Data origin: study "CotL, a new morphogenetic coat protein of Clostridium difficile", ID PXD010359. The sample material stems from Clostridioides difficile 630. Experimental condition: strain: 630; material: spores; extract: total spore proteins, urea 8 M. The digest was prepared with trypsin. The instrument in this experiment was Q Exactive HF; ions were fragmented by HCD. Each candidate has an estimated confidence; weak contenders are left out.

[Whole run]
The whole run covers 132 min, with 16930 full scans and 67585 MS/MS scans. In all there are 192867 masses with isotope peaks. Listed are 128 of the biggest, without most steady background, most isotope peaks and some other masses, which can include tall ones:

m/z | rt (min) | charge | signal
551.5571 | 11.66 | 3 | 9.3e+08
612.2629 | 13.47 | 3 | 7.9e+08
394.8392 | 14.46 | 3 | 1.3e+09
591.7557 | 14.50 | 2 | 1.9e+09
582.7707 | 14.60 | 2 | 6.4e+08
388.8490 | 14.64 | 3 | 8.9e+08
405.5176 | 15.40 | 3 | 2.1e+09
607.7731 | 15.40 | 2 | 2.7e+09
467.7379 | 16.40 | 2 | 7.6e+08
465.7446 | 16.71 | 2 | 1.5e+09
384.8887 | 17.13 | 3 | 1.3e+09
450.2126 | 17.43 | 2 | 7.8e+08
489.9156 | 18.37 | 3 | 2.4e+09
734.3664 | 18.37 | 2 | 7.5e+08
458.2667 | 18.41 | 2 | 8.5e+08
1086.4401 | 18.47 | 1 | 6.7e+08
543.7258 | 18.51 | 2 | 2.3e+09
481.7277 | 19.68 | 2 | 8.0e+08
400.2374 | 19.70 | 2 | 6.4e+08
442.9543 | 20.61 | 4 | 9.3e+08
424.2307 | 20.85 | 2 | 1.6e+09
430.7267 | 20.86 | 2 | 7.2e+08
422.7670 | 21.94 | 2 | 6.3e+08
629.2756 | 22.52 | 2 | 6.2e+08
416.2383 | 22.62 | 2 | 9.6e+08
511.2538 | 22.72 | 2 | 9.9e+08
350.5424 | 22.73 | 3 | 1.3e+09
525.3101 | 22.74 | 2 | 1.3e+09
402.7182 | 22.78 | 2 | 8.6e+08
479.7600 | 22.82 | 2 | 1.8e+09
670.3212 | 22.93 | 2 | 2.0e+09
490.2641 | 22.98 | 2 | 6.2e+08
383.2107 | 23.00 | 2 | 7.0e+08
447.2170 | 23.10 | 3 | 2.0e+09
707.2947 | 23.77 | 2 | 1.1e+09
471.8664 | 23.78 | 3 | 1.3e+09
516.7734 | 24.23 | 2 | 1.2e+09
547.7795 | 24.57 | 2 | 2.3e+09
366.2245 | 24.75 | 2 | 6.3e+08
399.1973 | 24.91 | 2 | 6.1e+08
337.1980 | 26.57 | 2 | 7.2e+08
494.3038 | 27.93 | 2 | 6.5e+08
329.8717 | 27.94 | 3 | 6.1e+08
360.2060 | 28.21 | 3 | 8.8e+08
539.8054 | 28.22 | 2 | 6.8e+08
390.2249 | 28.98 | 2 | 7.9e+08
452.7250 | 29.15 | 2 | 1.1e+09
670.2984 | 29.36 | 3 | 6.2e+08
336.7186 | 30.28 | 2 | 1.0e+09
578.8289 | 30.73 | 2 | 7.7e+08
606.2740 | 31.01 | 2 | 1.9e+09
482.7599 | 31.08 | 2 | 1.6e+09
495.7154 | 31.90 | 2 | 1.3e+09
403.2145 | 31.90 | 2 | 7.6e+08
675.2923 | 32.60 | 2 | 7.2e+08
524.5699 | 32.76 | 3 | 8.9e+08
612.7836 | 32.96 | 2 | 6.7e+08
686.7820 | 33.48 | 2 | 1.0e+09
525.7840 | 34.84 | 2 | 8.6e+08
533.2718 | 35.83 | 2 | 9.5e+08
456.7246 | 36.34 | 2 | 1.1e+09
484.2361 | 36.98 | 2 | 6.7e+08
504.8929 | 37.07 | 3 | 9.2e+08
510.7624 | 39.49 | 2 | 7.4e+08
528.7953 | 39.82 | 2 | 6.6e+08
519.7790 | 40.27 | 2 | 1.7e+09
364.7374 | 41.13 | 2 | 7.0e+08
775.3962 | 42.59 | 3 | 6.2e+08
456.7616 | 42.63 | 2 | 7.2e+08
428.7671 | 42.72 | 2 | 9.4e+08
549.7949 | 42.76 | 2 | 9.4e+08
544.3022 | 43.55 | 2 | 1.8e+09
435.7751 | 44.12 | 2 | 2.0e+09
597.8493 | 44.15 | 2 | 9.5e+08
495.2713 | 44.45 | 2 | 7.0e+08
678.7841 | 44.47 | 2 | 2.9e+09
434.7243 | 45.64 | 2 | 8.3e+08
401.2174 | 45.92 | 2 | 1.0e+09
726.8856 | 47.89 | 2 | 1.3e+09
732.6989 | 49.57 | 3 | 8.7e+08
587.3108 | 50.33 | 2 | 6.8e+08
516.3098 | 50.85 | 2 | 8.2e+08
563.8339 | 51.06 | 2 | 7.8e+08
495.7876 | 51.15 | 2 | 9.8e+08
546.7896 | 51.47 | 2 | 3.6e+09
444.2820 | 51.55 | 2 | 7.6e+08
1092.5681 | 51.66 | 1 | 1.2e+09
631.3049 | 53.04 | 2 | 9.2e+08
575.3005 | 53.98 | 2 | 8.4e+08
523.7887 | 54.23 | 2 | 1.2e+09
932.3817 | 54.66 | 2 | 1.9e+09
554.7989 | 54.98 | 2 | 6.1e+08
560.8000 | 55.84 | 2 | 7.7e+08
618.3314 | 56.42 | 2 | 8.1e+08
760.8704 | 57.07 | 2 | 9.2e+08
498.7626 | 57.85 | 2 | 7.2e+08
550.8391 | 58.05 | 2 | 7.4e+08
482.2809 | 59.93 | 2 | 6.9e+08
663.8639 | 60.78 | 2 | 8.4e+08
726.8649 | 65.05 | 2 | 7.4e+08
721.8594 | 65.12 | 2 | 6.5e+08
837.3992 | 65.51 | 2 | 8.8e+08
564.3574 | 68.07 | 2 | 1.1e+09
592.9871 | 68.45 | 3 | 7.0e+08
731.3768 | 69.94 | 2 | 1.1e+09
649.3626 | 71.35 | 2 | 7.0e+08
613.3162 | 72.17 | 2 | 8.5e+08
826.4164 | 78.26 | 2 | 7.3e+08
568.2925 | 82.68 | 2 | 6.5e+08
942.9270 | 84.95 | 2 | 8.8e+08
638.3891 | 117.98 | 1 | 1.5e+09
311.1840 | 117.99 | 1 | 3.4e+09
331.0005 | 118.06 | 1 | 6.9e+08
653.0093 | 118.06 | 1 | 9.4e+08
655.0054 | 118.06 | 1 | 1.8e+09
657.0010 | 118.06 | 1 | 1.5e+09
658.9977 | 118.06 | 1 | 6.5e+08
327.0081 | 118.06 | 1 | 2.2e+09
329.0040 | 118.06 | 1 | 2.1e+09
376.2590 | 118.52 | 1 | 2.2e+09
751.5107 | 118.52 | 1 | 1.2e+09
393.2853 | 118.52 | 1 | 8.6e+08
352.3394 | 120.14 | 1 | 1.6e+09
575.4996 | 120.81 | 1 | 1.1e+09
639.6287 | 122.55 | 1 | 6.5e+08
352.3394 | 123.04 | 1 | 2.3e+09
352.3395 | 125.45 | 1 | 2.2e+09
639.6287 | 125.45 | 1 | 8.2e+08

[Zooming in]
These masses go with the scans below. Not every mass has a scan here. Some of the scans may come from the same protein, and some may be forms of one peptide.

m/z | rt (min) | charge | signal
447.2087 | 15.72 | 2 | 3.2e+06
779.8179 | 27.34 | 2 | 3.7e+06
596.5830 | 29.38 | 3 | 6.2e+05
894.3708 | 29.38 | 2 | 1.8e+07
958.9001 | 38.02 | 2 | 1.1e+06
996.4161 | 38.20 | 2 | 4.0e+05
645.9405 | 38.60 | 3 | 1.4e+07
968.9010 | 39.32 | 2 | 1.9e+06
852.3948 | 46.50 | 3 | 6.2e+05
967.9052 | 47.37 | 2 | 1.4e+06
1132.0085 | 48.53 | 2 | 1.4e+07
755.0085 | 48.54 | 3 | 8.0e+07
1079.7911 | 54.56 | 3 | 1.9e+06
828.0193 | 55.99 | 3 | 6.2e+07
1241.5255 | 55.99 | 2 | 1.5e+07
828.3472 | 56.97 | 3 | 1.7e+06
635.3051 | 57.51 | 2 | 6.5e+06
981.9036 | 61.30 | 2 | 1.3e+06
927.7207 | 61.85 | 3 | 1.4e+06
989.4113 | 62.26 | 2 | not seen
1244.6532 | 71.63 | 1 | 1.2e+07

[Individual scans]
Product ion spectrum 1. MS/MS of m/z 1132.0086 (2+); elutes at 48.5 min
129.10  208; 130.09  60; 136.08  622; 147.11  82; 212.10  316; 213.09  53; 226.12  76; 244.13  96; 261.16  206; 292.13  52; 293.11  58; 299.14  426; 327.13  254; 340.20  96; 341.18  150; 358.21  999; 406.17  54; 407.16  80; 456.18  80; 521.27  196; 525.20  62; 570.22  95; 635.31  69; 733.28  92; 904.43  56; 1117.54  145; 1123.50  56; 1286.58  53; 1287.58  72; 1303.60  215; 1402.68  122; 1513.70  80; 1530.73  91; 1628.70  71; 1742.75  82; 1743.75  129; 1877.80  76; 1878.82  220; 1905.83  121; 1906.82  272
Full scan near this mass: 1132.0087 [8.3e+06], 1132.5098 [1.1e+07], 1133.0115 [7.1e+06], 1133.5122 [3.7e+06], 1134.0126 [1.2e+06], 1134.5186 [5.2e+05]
Peak annotations:
358.21  y3
136.08  imm Y
299.14  a2
212.10  int PN
327.13  b2
1303.60  y10
129.10  y1-H2O
261.16  y2
521.27  y4
341.18  y3-NH3
1117.54  y8
1743.75  b13 isotope
1402.68  y11
244.13  y2-NH3
340.20  y3-H2O
570.22  b4
733.28  b5
1530.73  y12
1742.75  b13
147.11  y1
407.16  int YEN
1513.70  y12-NH3
456.18  b3
1287.58  y10-NH3 isotope
1628.70  b12
635.31  y5
130.09  y1-NH3
293.11  int YE
1123.50  parent-NH3 2+
904.43  y14 2+
406.17  int NYQ
1286.58  y10-NH3
292.13  int YQ
Possible peptides:
#1 YYENYQVADRYYNYPNK [99%]
From: Spore coat protein CotA (cotA, Q186G8)

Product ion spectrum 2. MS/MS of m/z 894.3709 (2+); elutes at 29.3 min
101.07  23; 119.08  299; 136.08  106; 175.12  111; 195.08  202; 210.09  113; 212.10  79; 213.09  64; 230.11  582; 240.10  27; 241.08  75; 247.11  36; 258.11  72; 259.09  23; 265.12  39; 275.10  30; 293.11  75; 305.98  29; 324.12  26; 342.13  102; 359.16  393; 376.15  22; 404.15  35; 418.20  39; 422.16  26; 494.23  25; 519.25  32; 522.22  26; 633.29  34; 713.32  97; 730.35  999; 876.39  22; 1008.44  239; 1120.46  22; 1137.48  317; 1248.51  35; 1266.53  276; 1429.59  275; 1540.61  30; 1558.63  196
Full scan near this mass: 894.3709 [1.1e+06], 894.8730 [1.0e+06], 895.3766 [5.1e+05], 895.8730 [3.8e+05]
Peak annotations:
730.35  y6
230.11  b2
359.16  b3
1137.48  y9
1266.53  y10
1429.59  y11
1008.44  y8
1558.63  y12
175.12  y1
136.08  imm Y
342.13  b3-NH3
713.32  y6-NH3
212.10  b2-H2O
293.11  int EY
241.08  int EE-H2O
258.11  int QE
213.09  b2-NH3
418.20  y3
265.12  int EY-CO
404.15  int EYE-H2O
1248.51  y10-H2O
519.25  y4
275.10  int EY-H2O
1540.61  y12-H2O
240.10  int QE-H2O
522.22  b4
422.16  int EYE
494.23  a4
101.07  imm Q
259.09  int EE
376.15  int DYP
876.39  y7-NH3
1120.46  y9-NH3
Possible peptides:
#1 TQEYEEDYPNTNER [99%]
From: Spore coat protein CotA (cotA, Q186G8)

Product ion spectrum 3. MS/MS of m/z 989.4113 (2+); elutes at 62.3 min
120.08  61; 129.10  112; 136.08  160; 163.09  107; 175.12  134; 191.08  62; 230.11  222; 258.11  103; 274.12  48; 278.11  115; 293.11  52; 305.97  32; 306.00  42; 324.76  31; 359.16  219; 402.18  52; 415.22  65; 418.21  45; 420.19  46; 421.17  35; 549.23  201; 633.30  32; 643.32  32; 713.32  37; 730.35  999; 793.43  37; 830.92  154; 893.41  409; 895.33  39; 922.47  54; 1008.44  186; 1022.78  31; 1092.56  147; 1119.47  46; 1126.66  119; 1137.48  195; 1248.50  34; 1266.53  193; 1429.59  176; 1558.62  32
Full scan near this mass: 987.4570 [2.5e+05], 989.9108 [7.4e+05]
Compared with scan 2, the neutral mass is about 190.08 Da heavier. Recurring here: that scan's y1, y3, y6, y8, y9, y10, y11 and y12. Moved by the same mass: that scan's b2 to 420.19 (b3 here), b3 to 549.23 (b4 here).
Peak annotations:
730.35  y6
893.41  y7
230.11  int TQ
359.16  int TQE
549.23  b4
1137.48  y9
1266.53  y10
1008.44  y8
1429.59  y11
136.08  imm Y
175.12  y1
163.09  a1
258.11  int QE
191.08  b1
120.08  imm F
402.18  b3-H2O
293.11  int EY
274.12  b2-H2O
1119.47  y9-H2O
420.19  b3
418.21  y3
713.32  y6-NH3
421.17  int QEY
1248.50  y10-H2O
1558.62  y12
633.30  y5
Possible peptides:
#1 [Carbamyl]-FTQEYEEDYPNTNER [90%]
From: Spore coat protein CotA (cotA, Q186G8)

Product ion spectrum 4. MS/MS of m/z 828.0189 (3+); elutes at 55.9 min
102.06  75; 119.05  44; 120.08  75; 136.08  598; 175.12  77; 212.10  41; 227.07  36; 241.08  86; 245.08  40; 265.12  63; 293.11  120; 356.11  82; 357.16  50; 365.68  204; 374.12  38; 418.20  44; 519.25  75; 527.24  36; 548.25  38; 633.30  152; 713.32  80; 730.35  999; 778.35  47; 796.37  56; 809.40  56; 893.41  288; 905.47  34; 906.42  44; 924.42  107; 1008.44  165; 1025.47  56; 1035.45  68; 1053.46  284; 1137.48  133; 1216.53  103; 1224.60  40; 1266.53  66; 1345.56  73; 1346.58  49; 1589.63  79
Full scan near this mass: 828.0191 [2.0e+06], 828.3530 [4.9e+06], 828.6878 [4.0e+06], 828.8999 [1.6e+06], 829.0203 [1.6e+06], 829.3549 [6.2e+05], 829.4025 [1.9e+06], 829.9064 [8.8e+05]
Compared with scan 2, this peptide measures about 694.31 Da heavier. The peaks in common include scan 2's y1, y3, y4, y6, y8, y9 and y10. Moved by the same mass: that scan's b2 to 924.42 (b7 here), b3 to 1053.46 (b8 here), b4 to 1216.53 (b9 here).
Peak annotations:
730.35  y6
136.08  imm Y
893.41  y7
1053.46  b8
365.68  y6 2+
1008.44  y8
633.30  y5
1137.48  y9
293.11  int EY
924.42  b7
1216.53  b9
356.11  int EED-H2O
713.32  y6-NH3
1589.63  b12
175.12  y1
120.08  imm F
102.06  a1
519.25  y4
1035.45  b8-H2O
1266.53  y10
265.12  int EY-CO
796.37  b6
1025.47  a8
357.16  y6-NH3 2+
778.35  b6-H2O
418.20  y3
906.42  b7-H2O
212.10  int PN
245.08  b2
548.25  b4
374.12  int EED
227.07  b2-H2O
527.24  b8 2+
Possible peptides:
#1 EDFRFTQEYEEDYPNTNER [99%]
From: Spore coat protein CotA (cotA, Q186G8)

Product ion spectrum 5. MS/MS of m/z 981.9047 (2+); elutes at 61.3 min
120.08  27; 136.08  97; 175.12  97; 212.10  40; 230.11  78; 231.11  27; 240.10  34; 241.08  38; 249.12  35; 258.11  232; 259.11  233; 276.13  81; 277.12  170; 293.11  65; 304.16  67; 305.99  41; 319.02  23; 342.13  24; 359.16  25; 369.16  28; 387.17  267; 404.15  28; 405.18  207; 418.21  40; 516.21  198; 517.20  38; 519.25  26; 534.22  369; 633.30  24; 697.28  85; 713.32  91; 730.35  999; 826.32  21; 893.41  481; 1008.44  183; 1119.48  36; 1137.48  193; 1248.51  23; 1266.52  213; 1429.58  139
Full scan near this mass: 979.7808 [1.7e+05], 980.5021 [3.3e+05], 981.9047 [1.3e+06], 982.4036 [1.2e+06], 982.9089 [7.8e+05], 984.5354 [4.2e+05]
Relative to scan 3, this peptide measures about 15.01 Da lighter. Recurring here: that scan's y3, y5, y6, y7, y8, y9, y10 and y11. Moved by the same mass: that scan's b3 to 405.18, b4 to 534.22.
Peak annotations:
730.35  y6
893.41  y7
534.22  b4
387.17  b3-H2O
259.11  b2-H2O
258.11  int QE
1266.52  y10
405.18  b3
516.21  b4-H2O
1137.48  y9
1008.44  y8
277.12  b2
1429.58  y11
136.08  imm Y
175.12  y1
713.32  y6-NH3
697.28  b5
230.11  int TQ
304.16  y2
293.11  int EY
212.10  int PN
418.21  y3
517.20  b4-NH3
1119.48  y9-H2O
249.12  a2
240.10  int QE-H2O
120.08  imm F
519.25  y4
359.16  int TQE
633.30  y5
1248.51  y10-H2O
826.32  b6
Possible peptides:
#1 [Formyl]-FTQEYEEDYPNTNER [85%]
#2 none of these [15%]
From: Spore coat protein CotA (cotA, Q186G8)

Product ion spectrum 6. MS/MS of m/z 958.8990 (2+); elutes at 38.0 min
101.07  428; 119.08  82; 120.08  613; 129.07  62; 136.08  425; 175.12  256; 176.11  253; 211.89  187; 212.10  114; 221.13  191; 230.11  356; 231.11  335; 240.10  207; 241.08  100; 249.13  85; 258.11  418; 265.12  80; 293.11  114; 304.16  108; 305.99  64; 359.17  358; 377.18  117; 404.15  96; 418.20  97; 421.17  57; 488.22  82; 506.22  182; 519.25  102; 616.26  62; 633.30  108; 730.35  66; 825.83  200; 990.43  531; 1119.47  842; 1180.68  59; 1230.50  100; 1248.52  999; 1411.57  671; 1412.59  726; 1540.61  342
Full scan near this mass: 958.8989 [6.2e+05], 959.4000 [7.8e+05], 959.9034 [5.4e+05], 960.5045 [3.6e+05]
Against scan 5, this peptide measures about 46.01 Da lighter. Shared peaks include that scan's y1, y2, y3, y4, y5 and y6.
Peak annotations:
1248.52  y10
1119.47  y9
1412.59  y11 isotope
1411.57  y11
120.08  imm F
990.43  y8
101.07  imm Q
136.08  imm Y
258.11  int QE
359.17  b3-H2O
230.11  int TQ
1540.61  y12
231.11  b2-H2O
175.12  y1
240.10  int QE-H2O
825.83  y13-H2O 2+
221.13  a2
506.22  b4
377.18  b3
212.10  int PN
293.11  int EY
304.16  y2
633.30  y5
519.25  y4
1230.50  y10-H2O
418.20  y3
249.13  b2
488.22  b4-H2O
265.12  int EY-CO
730.35  y6
616.26  y5-NH3
421.17  int QEY
Possible peptides:
#1 FTQEYEED[Dehydrated]YPNTNER [85%]
#2 none of these [15%]
From: Spore coat protein CotA (cotA, Q186G8)

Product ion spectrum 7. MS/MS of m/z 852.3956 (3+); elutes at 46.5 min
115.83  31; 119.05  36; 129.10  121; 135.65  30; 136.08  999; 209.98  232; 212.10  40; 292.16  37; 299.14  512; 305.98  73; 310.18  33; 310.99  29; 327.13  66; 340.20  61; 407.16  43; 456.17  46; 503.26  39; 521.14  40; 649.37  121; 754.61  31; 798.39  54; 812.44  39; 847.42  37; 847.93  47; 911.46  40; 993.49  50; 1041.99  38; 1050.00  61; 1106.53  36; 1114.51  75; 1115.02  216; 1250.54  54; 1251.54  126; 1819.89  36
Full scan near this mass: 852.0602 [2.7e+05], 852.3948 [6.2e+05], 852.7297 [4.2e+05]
Peak annotations:
136.08  imm Y
299.14  a2
1115.02  y17 2+ isotope
649.37  y5
129.10  y1-H2O
1114.51  y17 2+
327.13  b2
340.20  int PNK
1050.00  y16 2+
456.17  b3
407.16  int YEN
212.10  int PN
911.46  y14 2+
812.44  y6
503.26  int YPNK
292.16  y2-H2O
847.42  y13 2+
310.18  y2
Possible peptides:
#1 YYENYQVADRYYNYPNKYK with an M+1 precursor [90%]
From: Spore coat protein CotA (cotA, Q186G8)

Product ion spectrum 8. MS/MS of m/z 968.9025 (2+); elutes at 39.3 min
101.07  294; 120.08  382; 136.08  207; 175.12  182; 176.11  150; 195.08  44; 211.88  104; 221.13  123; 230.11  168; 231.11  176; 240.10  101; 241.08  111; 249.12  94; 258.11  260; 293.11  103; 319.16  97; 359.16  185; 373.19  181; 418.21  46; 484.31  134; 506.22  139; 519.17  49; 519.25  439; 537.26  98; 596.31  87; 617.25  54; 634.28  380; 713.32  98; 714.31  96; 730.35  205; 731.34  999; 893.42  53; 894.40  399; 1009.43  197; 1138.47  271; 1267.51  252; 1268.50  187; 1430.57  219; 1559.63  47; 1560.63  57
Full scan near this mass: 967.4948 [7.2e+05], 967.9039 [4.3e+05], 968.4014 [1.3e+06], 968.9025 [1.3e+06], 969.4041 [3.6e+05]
Peak annotations:
731.34  y6
519.25  y4
894.40  y7
120.08  imm F
634.28  y5
101.07  imm Q
1138.47  y9
258.11  int QE
1267.51  y10
1430.57  y11
136.08  imm Y
1009.43  y8
359.16  int TQE
175.12  y1
231.11  b2-H2O
230.11  int TQ
506.22  b4
221.13  a2
293.11  int EY
240.10  int QE-H2O
713.32  y6-H2O
714.31  y6-NH3
249.12  b2
1560.63  y12 isotope
617.25  y5-NH3
1559.63  y12
418.21  y3
Possible peptides:
#1 FTQEYEEDYPN[Deamidated]TNER with an M+1 precursor [90%]
From: Spore coat protein CotA (cotA, Q186G8)

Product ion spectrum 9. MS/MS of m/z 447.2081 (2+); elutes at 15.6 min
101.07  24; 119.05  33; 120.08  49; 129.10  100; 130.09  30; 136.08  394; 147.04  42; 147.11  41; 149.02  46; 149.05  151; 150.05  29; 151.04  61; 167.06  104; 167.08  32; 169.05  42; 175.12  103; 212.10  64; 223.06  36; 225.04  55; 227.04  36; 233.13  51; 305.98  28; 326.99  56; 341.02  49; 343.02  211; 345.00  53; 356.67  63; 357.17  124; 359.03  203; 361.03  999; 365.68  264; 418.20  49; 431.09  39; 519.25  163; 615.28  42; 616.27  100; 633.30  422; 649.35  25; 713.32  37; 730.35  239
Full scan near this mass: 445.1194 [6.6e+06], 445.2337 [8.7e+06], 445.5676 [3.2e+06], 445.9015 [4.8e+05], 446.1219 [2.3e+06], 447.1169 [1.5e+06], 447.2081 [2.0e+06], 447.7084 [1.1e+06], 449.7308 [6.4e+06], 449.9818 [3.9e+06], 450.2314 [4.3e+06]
Relative to scan 2, the neutral mass is about 894.33 Da lighter. Shared peaks include scan 2's y1, y3, y4 and y6.
Peak annotations:
633.30  y5
136.08  imm Y
365.68  y6 2+
730.35  y6
519.25  y4
357.17  y6-NH3 2+
175.12  y1
616.27  y5-NH3
212.10  int PN
356.67  y6-H2O 2+
233.13  a2
418.20  y3
615.28  y5-H2O
713.32  y6-NH3
Possible peptides:
#1 YPNTNER [99%]
From: Spore coat protein CotA (cotA, Q186G8)

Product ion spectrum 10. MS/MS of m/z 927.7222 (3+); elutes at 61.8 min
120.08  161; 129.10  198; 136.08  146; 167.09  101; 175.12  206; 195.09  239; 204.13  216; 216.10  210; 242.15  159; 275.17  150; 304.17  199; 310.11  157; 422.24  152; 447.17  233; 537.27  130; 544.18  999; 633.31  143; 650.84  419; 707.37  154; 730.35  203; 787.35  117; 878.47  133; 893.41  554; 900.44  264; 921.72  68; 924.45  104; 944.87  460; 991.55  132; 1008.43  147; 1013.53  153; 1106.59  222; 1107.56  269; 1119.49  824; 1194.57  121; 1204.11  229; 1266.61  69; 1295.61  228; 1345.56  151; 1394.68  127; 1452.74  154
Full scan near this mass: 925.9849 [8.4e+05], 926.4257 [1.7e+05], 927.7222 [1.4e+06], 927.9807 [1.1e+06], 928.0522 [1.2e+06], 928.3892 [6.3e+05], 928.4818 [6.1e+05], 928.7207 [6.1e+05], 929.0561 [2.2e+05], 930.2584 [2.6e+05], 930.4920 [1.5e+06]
Peak annotations:
544.18  b4
1119.49  y17 2+
893.41  y7
944.87  b14 2+
216.10  int NT
175.12  y1
730.35  y6
304.17  y2
120.08  imm F
1008.43  y8
136.08  imm Y
921.72  parent-H2O 3+
Possible peptides:
#1 C[Pyro-carbamidomethyl]REDFRFTQEYEEDYPNTNER [35%]
#2 none of these [65%]
From: Spore coat protein CotA (cotA, Q186G8), if the peptide is right

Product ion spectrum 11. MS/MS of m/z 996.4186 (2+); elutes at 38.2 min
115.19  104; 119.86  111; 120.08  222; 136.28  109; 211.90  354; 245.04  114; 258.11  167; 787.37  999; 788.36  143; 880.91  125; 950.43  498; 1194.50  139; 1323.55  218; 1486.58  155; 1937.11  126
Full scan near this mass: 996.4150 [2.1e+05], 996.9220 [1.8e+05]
Peak annotations:
787.37  y6
950.43  y7
120.08  imm F
1323.55  y10
258.11  int QE
1486.58  y11
1194.50  y9
Possible peptides:
#1 FTQEYEEDYPNTNE[Carbamidomethyl]R [35%]
#2 none of these [65%]
From: Spore coat protein CotA (cotA, Q186G8), if the peptide is right

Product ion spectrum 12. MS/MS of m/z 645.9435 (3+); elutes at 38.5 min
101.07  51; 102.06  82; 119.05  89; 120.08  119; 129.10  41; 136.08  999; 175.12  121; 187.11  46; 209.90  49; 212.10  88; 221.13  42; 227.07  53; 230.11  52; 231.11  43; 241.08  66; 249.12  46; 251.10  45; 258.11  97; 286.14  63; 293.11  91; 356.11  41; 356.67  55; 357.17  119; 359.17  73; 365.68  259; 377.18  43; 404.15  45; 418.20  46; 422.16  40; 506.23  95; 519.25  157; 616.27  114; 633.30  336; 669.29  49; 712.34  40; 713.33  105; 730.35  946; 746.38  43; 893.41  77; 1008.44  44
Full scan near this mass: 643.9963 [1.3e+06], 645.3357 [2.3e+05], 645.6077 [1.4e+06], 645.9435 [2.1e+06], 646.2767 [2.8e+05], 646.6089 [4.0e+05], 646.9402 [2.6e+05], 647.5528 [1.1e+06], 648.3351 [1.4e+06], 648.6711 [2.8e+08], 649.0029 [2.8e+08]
Peak annotations:
136.08  imm Y
730.35  y6
633.30  y5
365.68  y6 2+
519.25  y4
175.12  y1
357.17  y6-NH3 2+
120.08  imm F
616.27  y5-NH3
713.33  y6-NH3
258.11  int QE
506.23  b4
293.11  int EY
212.10  int PN
102.06  imm E
893.41  y7
359.17  b3-H2O
356.67  y6-H2O 2+
230.11  int TQ
101.07  imm Q
669.29  b5
418.20  y3
249.12  b2
404.15  int EYE-H2O
1008.44  y8
231.11  b2-H2O
377.18  b3
221.13  a2
712.34  y6-H2O
422.16  int EYE
Possible peptides:
#1 FTQEYEEDYPNTNER with an M+1 precursor [99%]
From: Spore coat protein CotA (cotA, Q186G8)

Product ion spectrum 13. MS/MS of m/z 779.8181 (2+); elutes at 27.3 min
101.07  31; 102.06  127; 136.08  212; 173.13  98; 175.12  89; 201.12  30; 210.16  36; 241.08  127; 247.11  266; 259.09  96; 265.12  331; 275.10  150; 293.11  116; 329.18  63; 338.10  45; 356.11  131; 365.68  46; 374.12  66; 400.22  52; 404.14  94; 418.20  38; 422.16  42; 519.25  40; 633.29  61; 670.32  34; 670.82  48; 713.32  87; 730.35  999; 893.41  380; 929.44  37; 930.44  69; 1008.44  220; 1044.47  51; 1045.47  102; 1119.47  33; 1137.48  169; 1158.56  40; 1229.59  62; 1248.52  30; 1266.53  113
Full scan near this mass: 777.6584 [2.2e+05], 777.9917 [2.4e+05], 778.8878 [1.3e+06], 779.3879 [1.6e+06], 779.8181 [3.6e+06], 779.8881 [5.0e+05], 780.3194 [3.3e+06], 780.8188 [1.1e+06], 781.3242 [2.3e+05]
Compared with scan 2, the neutral mass is about 229.11 Da lighter. Recurring here: scan 2's y1, y3, y4, y6, y8, y9 and y10. Shifted by that mass: scan 2's b4 to 293.11 (b2 here).
Peak annotations:
730.35  y6
893.41  y7
265.12  a2
1008.44  y8
136.08  imm Y
1137.48  y9
275.10  b2-H2O
356.11  int EED-H2O
241.08  int EE-H2O
102.06  a1
293.11  b2
1266.53  y10
259.09  int EE
404.14  b3-H2O
175.12  y1
713.32  y6-NH3
374.12  int EED
633.29  y5
365.68  y6 2+
422.16  b3
519.25  y4
418.20  y3
1119.47  y9-H2O
1248.52  y10-H2O
Possible peptides:
#1 EYEEDYPNTNER [99%]
From: Spore coat protein CotA (cotA, Q186G8)

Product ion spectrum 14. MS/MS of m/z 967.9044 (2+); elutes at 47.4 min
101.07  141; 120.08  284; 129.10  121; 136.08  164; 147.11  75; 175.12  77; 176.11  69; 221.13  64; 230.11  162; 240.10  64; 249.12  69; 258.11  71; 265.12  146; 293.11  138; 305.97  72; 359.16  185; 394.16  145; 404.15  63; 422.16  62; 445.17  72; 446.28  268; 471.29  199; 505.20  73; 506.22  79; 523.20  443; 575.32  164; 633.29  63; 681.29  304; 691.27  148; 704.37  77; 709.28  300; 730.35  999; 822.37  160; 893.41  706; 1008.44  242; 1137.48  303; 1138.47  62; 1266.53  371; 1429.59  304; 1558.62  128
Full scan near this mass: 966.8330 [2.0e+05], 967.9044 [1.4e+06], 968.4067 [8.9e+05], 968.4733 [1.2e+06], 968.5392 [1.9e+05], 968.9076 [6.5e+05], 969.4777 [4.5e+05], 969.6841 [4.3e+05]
Compared with scan 6, this peptide measures about 18.01 Da heavier. The peaks in common include scan 6's b2, b4, y1, y5 and y6. Shifted by that mass: that scan's y8 to 1008.44, y9 to 1137.48, y10 to 1266.53, y11 to 1429.59, y12 to 1558.62.
Peak annotations:
730.35  y6
893.41  y7
1266.53  y10
1429.59  y11
1137.48  y9
120.08  imm F
1008.44  y8
136.08  imm Y
230.11  int TQ
265.12  int EY-CO
101.07  imm Q
293.11  int EY
1558.62  y12
506.22  b4
175.12  y1
258.11  int QE
249.12  b2
240.10  int QE-H2O
221.13  a2
404.15  int EYE-H2O
633.29  y5
422.16  int EYE
Possible peptides:
#1 FTQEYEEDYPNTNER [99%]
From: Spore coat protein CotA (cotA, Q186G8)

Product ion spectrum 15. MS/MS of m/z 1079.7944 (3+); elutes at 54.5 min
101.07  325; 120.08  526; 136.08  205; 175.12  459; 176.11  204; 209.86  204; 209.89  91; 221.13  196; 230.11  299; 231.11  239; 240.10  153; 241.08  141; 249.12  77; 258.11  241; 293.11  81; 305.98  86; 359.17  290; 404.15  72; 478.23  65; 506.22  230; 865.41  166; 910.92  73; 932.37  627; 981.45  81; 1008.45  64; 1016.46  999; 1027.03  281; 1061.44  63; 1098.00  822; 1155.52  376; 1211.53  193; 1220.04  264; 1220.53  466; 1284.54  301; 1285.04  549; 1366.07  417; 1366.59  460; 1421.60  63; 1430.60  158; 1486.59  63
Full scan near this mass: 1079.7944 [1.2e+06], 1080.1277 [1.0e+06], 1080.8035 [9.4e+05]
Peak annotations:
1016.46  y16 2+
1098.00  y17 2+
1285.04  y20 2+ isotope
120.08  imm F
1220.53  y19 2+ isotope
175.12  y1
1366.07  y21 2+
1155.52  y18 2+
101.07  imm Q
1284.54  y20 2+
230.11  int TQ
359.17  b3-H2O
1220.04  y19 2+
258.11  int QE
231.11  b2-H2O
506.22  b4
136.08  imm Y
221.13  a2
1211.53  y19-NH3 2+
865.41  y7
1430.60  y22 2+
240.10  int QE-H2O
293.11  int EY
249.12  b2
910.92  y14 2+
478.23  a4
1421.60  y22-H2O 2+
Possible peptides:
#1 FTQEYEEDYPNTNERYYENYQVADR with an M+1 precursor [90%]
From: Spore coat protein CotA (cotA, Q186G8)

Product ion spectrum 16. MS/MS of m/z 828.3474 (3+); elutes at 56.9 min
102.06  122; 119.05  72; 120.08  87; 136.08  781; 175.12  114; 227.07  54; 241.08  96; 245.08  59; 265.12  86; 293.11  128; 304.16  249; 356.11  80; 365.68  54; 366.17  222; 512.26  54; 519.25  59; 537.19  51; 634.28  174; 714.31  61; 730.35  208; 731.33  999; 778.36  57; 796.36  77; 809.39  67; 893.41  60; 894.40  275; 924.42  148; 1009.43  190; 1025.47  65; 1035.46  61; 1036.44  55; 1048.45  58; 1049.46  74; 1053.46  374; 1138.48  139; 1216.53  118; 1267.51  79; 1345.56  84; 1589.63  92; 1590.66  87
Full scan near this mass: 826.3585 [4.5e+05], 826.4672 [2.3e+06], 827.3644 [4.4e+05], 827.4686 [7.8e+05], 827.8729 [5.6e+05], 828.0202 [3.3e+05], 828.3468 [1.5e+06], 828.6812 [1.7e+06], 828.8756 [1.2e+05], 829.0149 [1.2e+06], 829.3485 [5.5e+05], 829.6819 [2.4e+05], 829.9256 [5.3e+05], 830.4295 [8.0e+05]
Relative to scan 4, this peptide measures about 0.99 Da heavier. Shared peaks include that scan's b2, b6, b7, b8, b9, b12, y1 and y4. Moved by the same mass, divided by the ion's charge: scan 4's y5 to 634.28, y6 to 731.33, y6 2+ to 366.17, y7 to 894.40, y8 to 1009.43.
Peak annotations:
731.33  y6
136.08  imm Y
1053.46  b8
894.40  y7
304.16  y2
366.17  y6 2+
1009.43  y8
634.28  y5
924.42  b7
1138.48  y9
293.11  int EY
102.06  a1
1216.53  b9
175.12  y1
1589.63  b12
120.08  imm F
265.12  int EY-CO
1345.56  b10
1267.51  y10
796.36  b6
1025.47  a8
714.31  y6-NH3
1035.46  b8-H2O
245.08  b2
519.25  y4
778.36  b6-H2O
1036.44  b8-NH3
227.07  b2-H2O
537.19  int YEED
Possible peptides:
#1 EDFRFTQEYEEDYPN[Deamidated]TNER [70%]
#2 EDFRFTQEYEEDYPNTN[Deamidated]ER [30%]
The site of the modification is ambiguous.
From: Spore coat protein CotA (cotA, Q186G8)

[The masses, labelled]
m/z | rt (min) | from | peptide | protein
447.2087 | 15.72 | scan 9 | YPNTNER | cotA
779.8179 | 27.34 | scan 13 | EYEEDYPNTNER | cotA
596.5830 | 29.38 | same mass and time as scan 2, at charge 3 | TQEYEEDYPNTNER | cotA
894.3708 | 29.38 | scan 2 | TQEYEEDYPNTNER | cotA
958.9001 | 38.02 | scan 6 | FTQEYEED[Dehydrated]YPNTNER | cotA
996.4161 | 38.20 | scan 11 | FTQEYEEDYPNTNE[Carbamidomethyl]R (only a guess) | cotA, if the peptide is right
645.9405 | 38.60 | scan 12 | FTQEYEEDYPNTNER with an M+1 precursor | cotA
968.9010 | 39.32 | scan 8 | FTQEYEEDYPN[Deamidated]TNER with an M+1 precursor | cotA
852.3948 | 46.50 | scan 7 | YYENYQVADRYYNYPNKYK with an M+1 precursor | cotA
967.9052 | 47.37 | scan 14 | FTQEYEEDYPNTNER | cotA
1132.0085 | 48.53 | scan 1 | YYENYQVADRYYNYPNK | cotA
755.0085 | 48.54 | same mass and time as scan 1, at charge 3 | YYENYQVADRYYNYPNK | cotA
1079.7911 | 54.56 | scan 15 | FTQEYEEDYPNTNERYYENYQVADR with an M+1 precursor | cotA
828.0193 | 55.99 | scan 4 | EDFRFTQEYEEDYPNTNER | cotA
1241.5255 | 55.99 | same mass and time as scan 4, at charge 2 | EDFRFTQEYEEDYPNTNER | cotA
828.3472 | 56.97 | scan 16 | EDFRFTQEYEEDYPN[Deamidated]TNER (site uncertain) | cotA
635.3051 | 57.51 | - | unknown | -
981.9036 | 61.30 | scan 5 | [Formyl]-FTQEYEEDYPNTNER | cotA
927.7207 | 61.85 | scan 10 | C[Pyro-carbamidomethyl]REDFRFTQEYEEDYPNTNER (only a guess) | cotA, if the peptide is right
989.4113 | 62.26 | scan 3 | [Carbamyl]-FTQEYEEDYPNTNER | cotA
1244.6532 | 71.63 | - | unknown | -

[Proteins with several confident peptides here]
- Scans 1, 2, 3, 4, 5, 6, 7, 8, 9, 12, 13, 14, 15 and 16: 8 peptides of Spore coat protein CotA (cotA, Q186G8). These scans cover residues 8-45 of its 305 residues. Scans 10 and 11 may belong here too.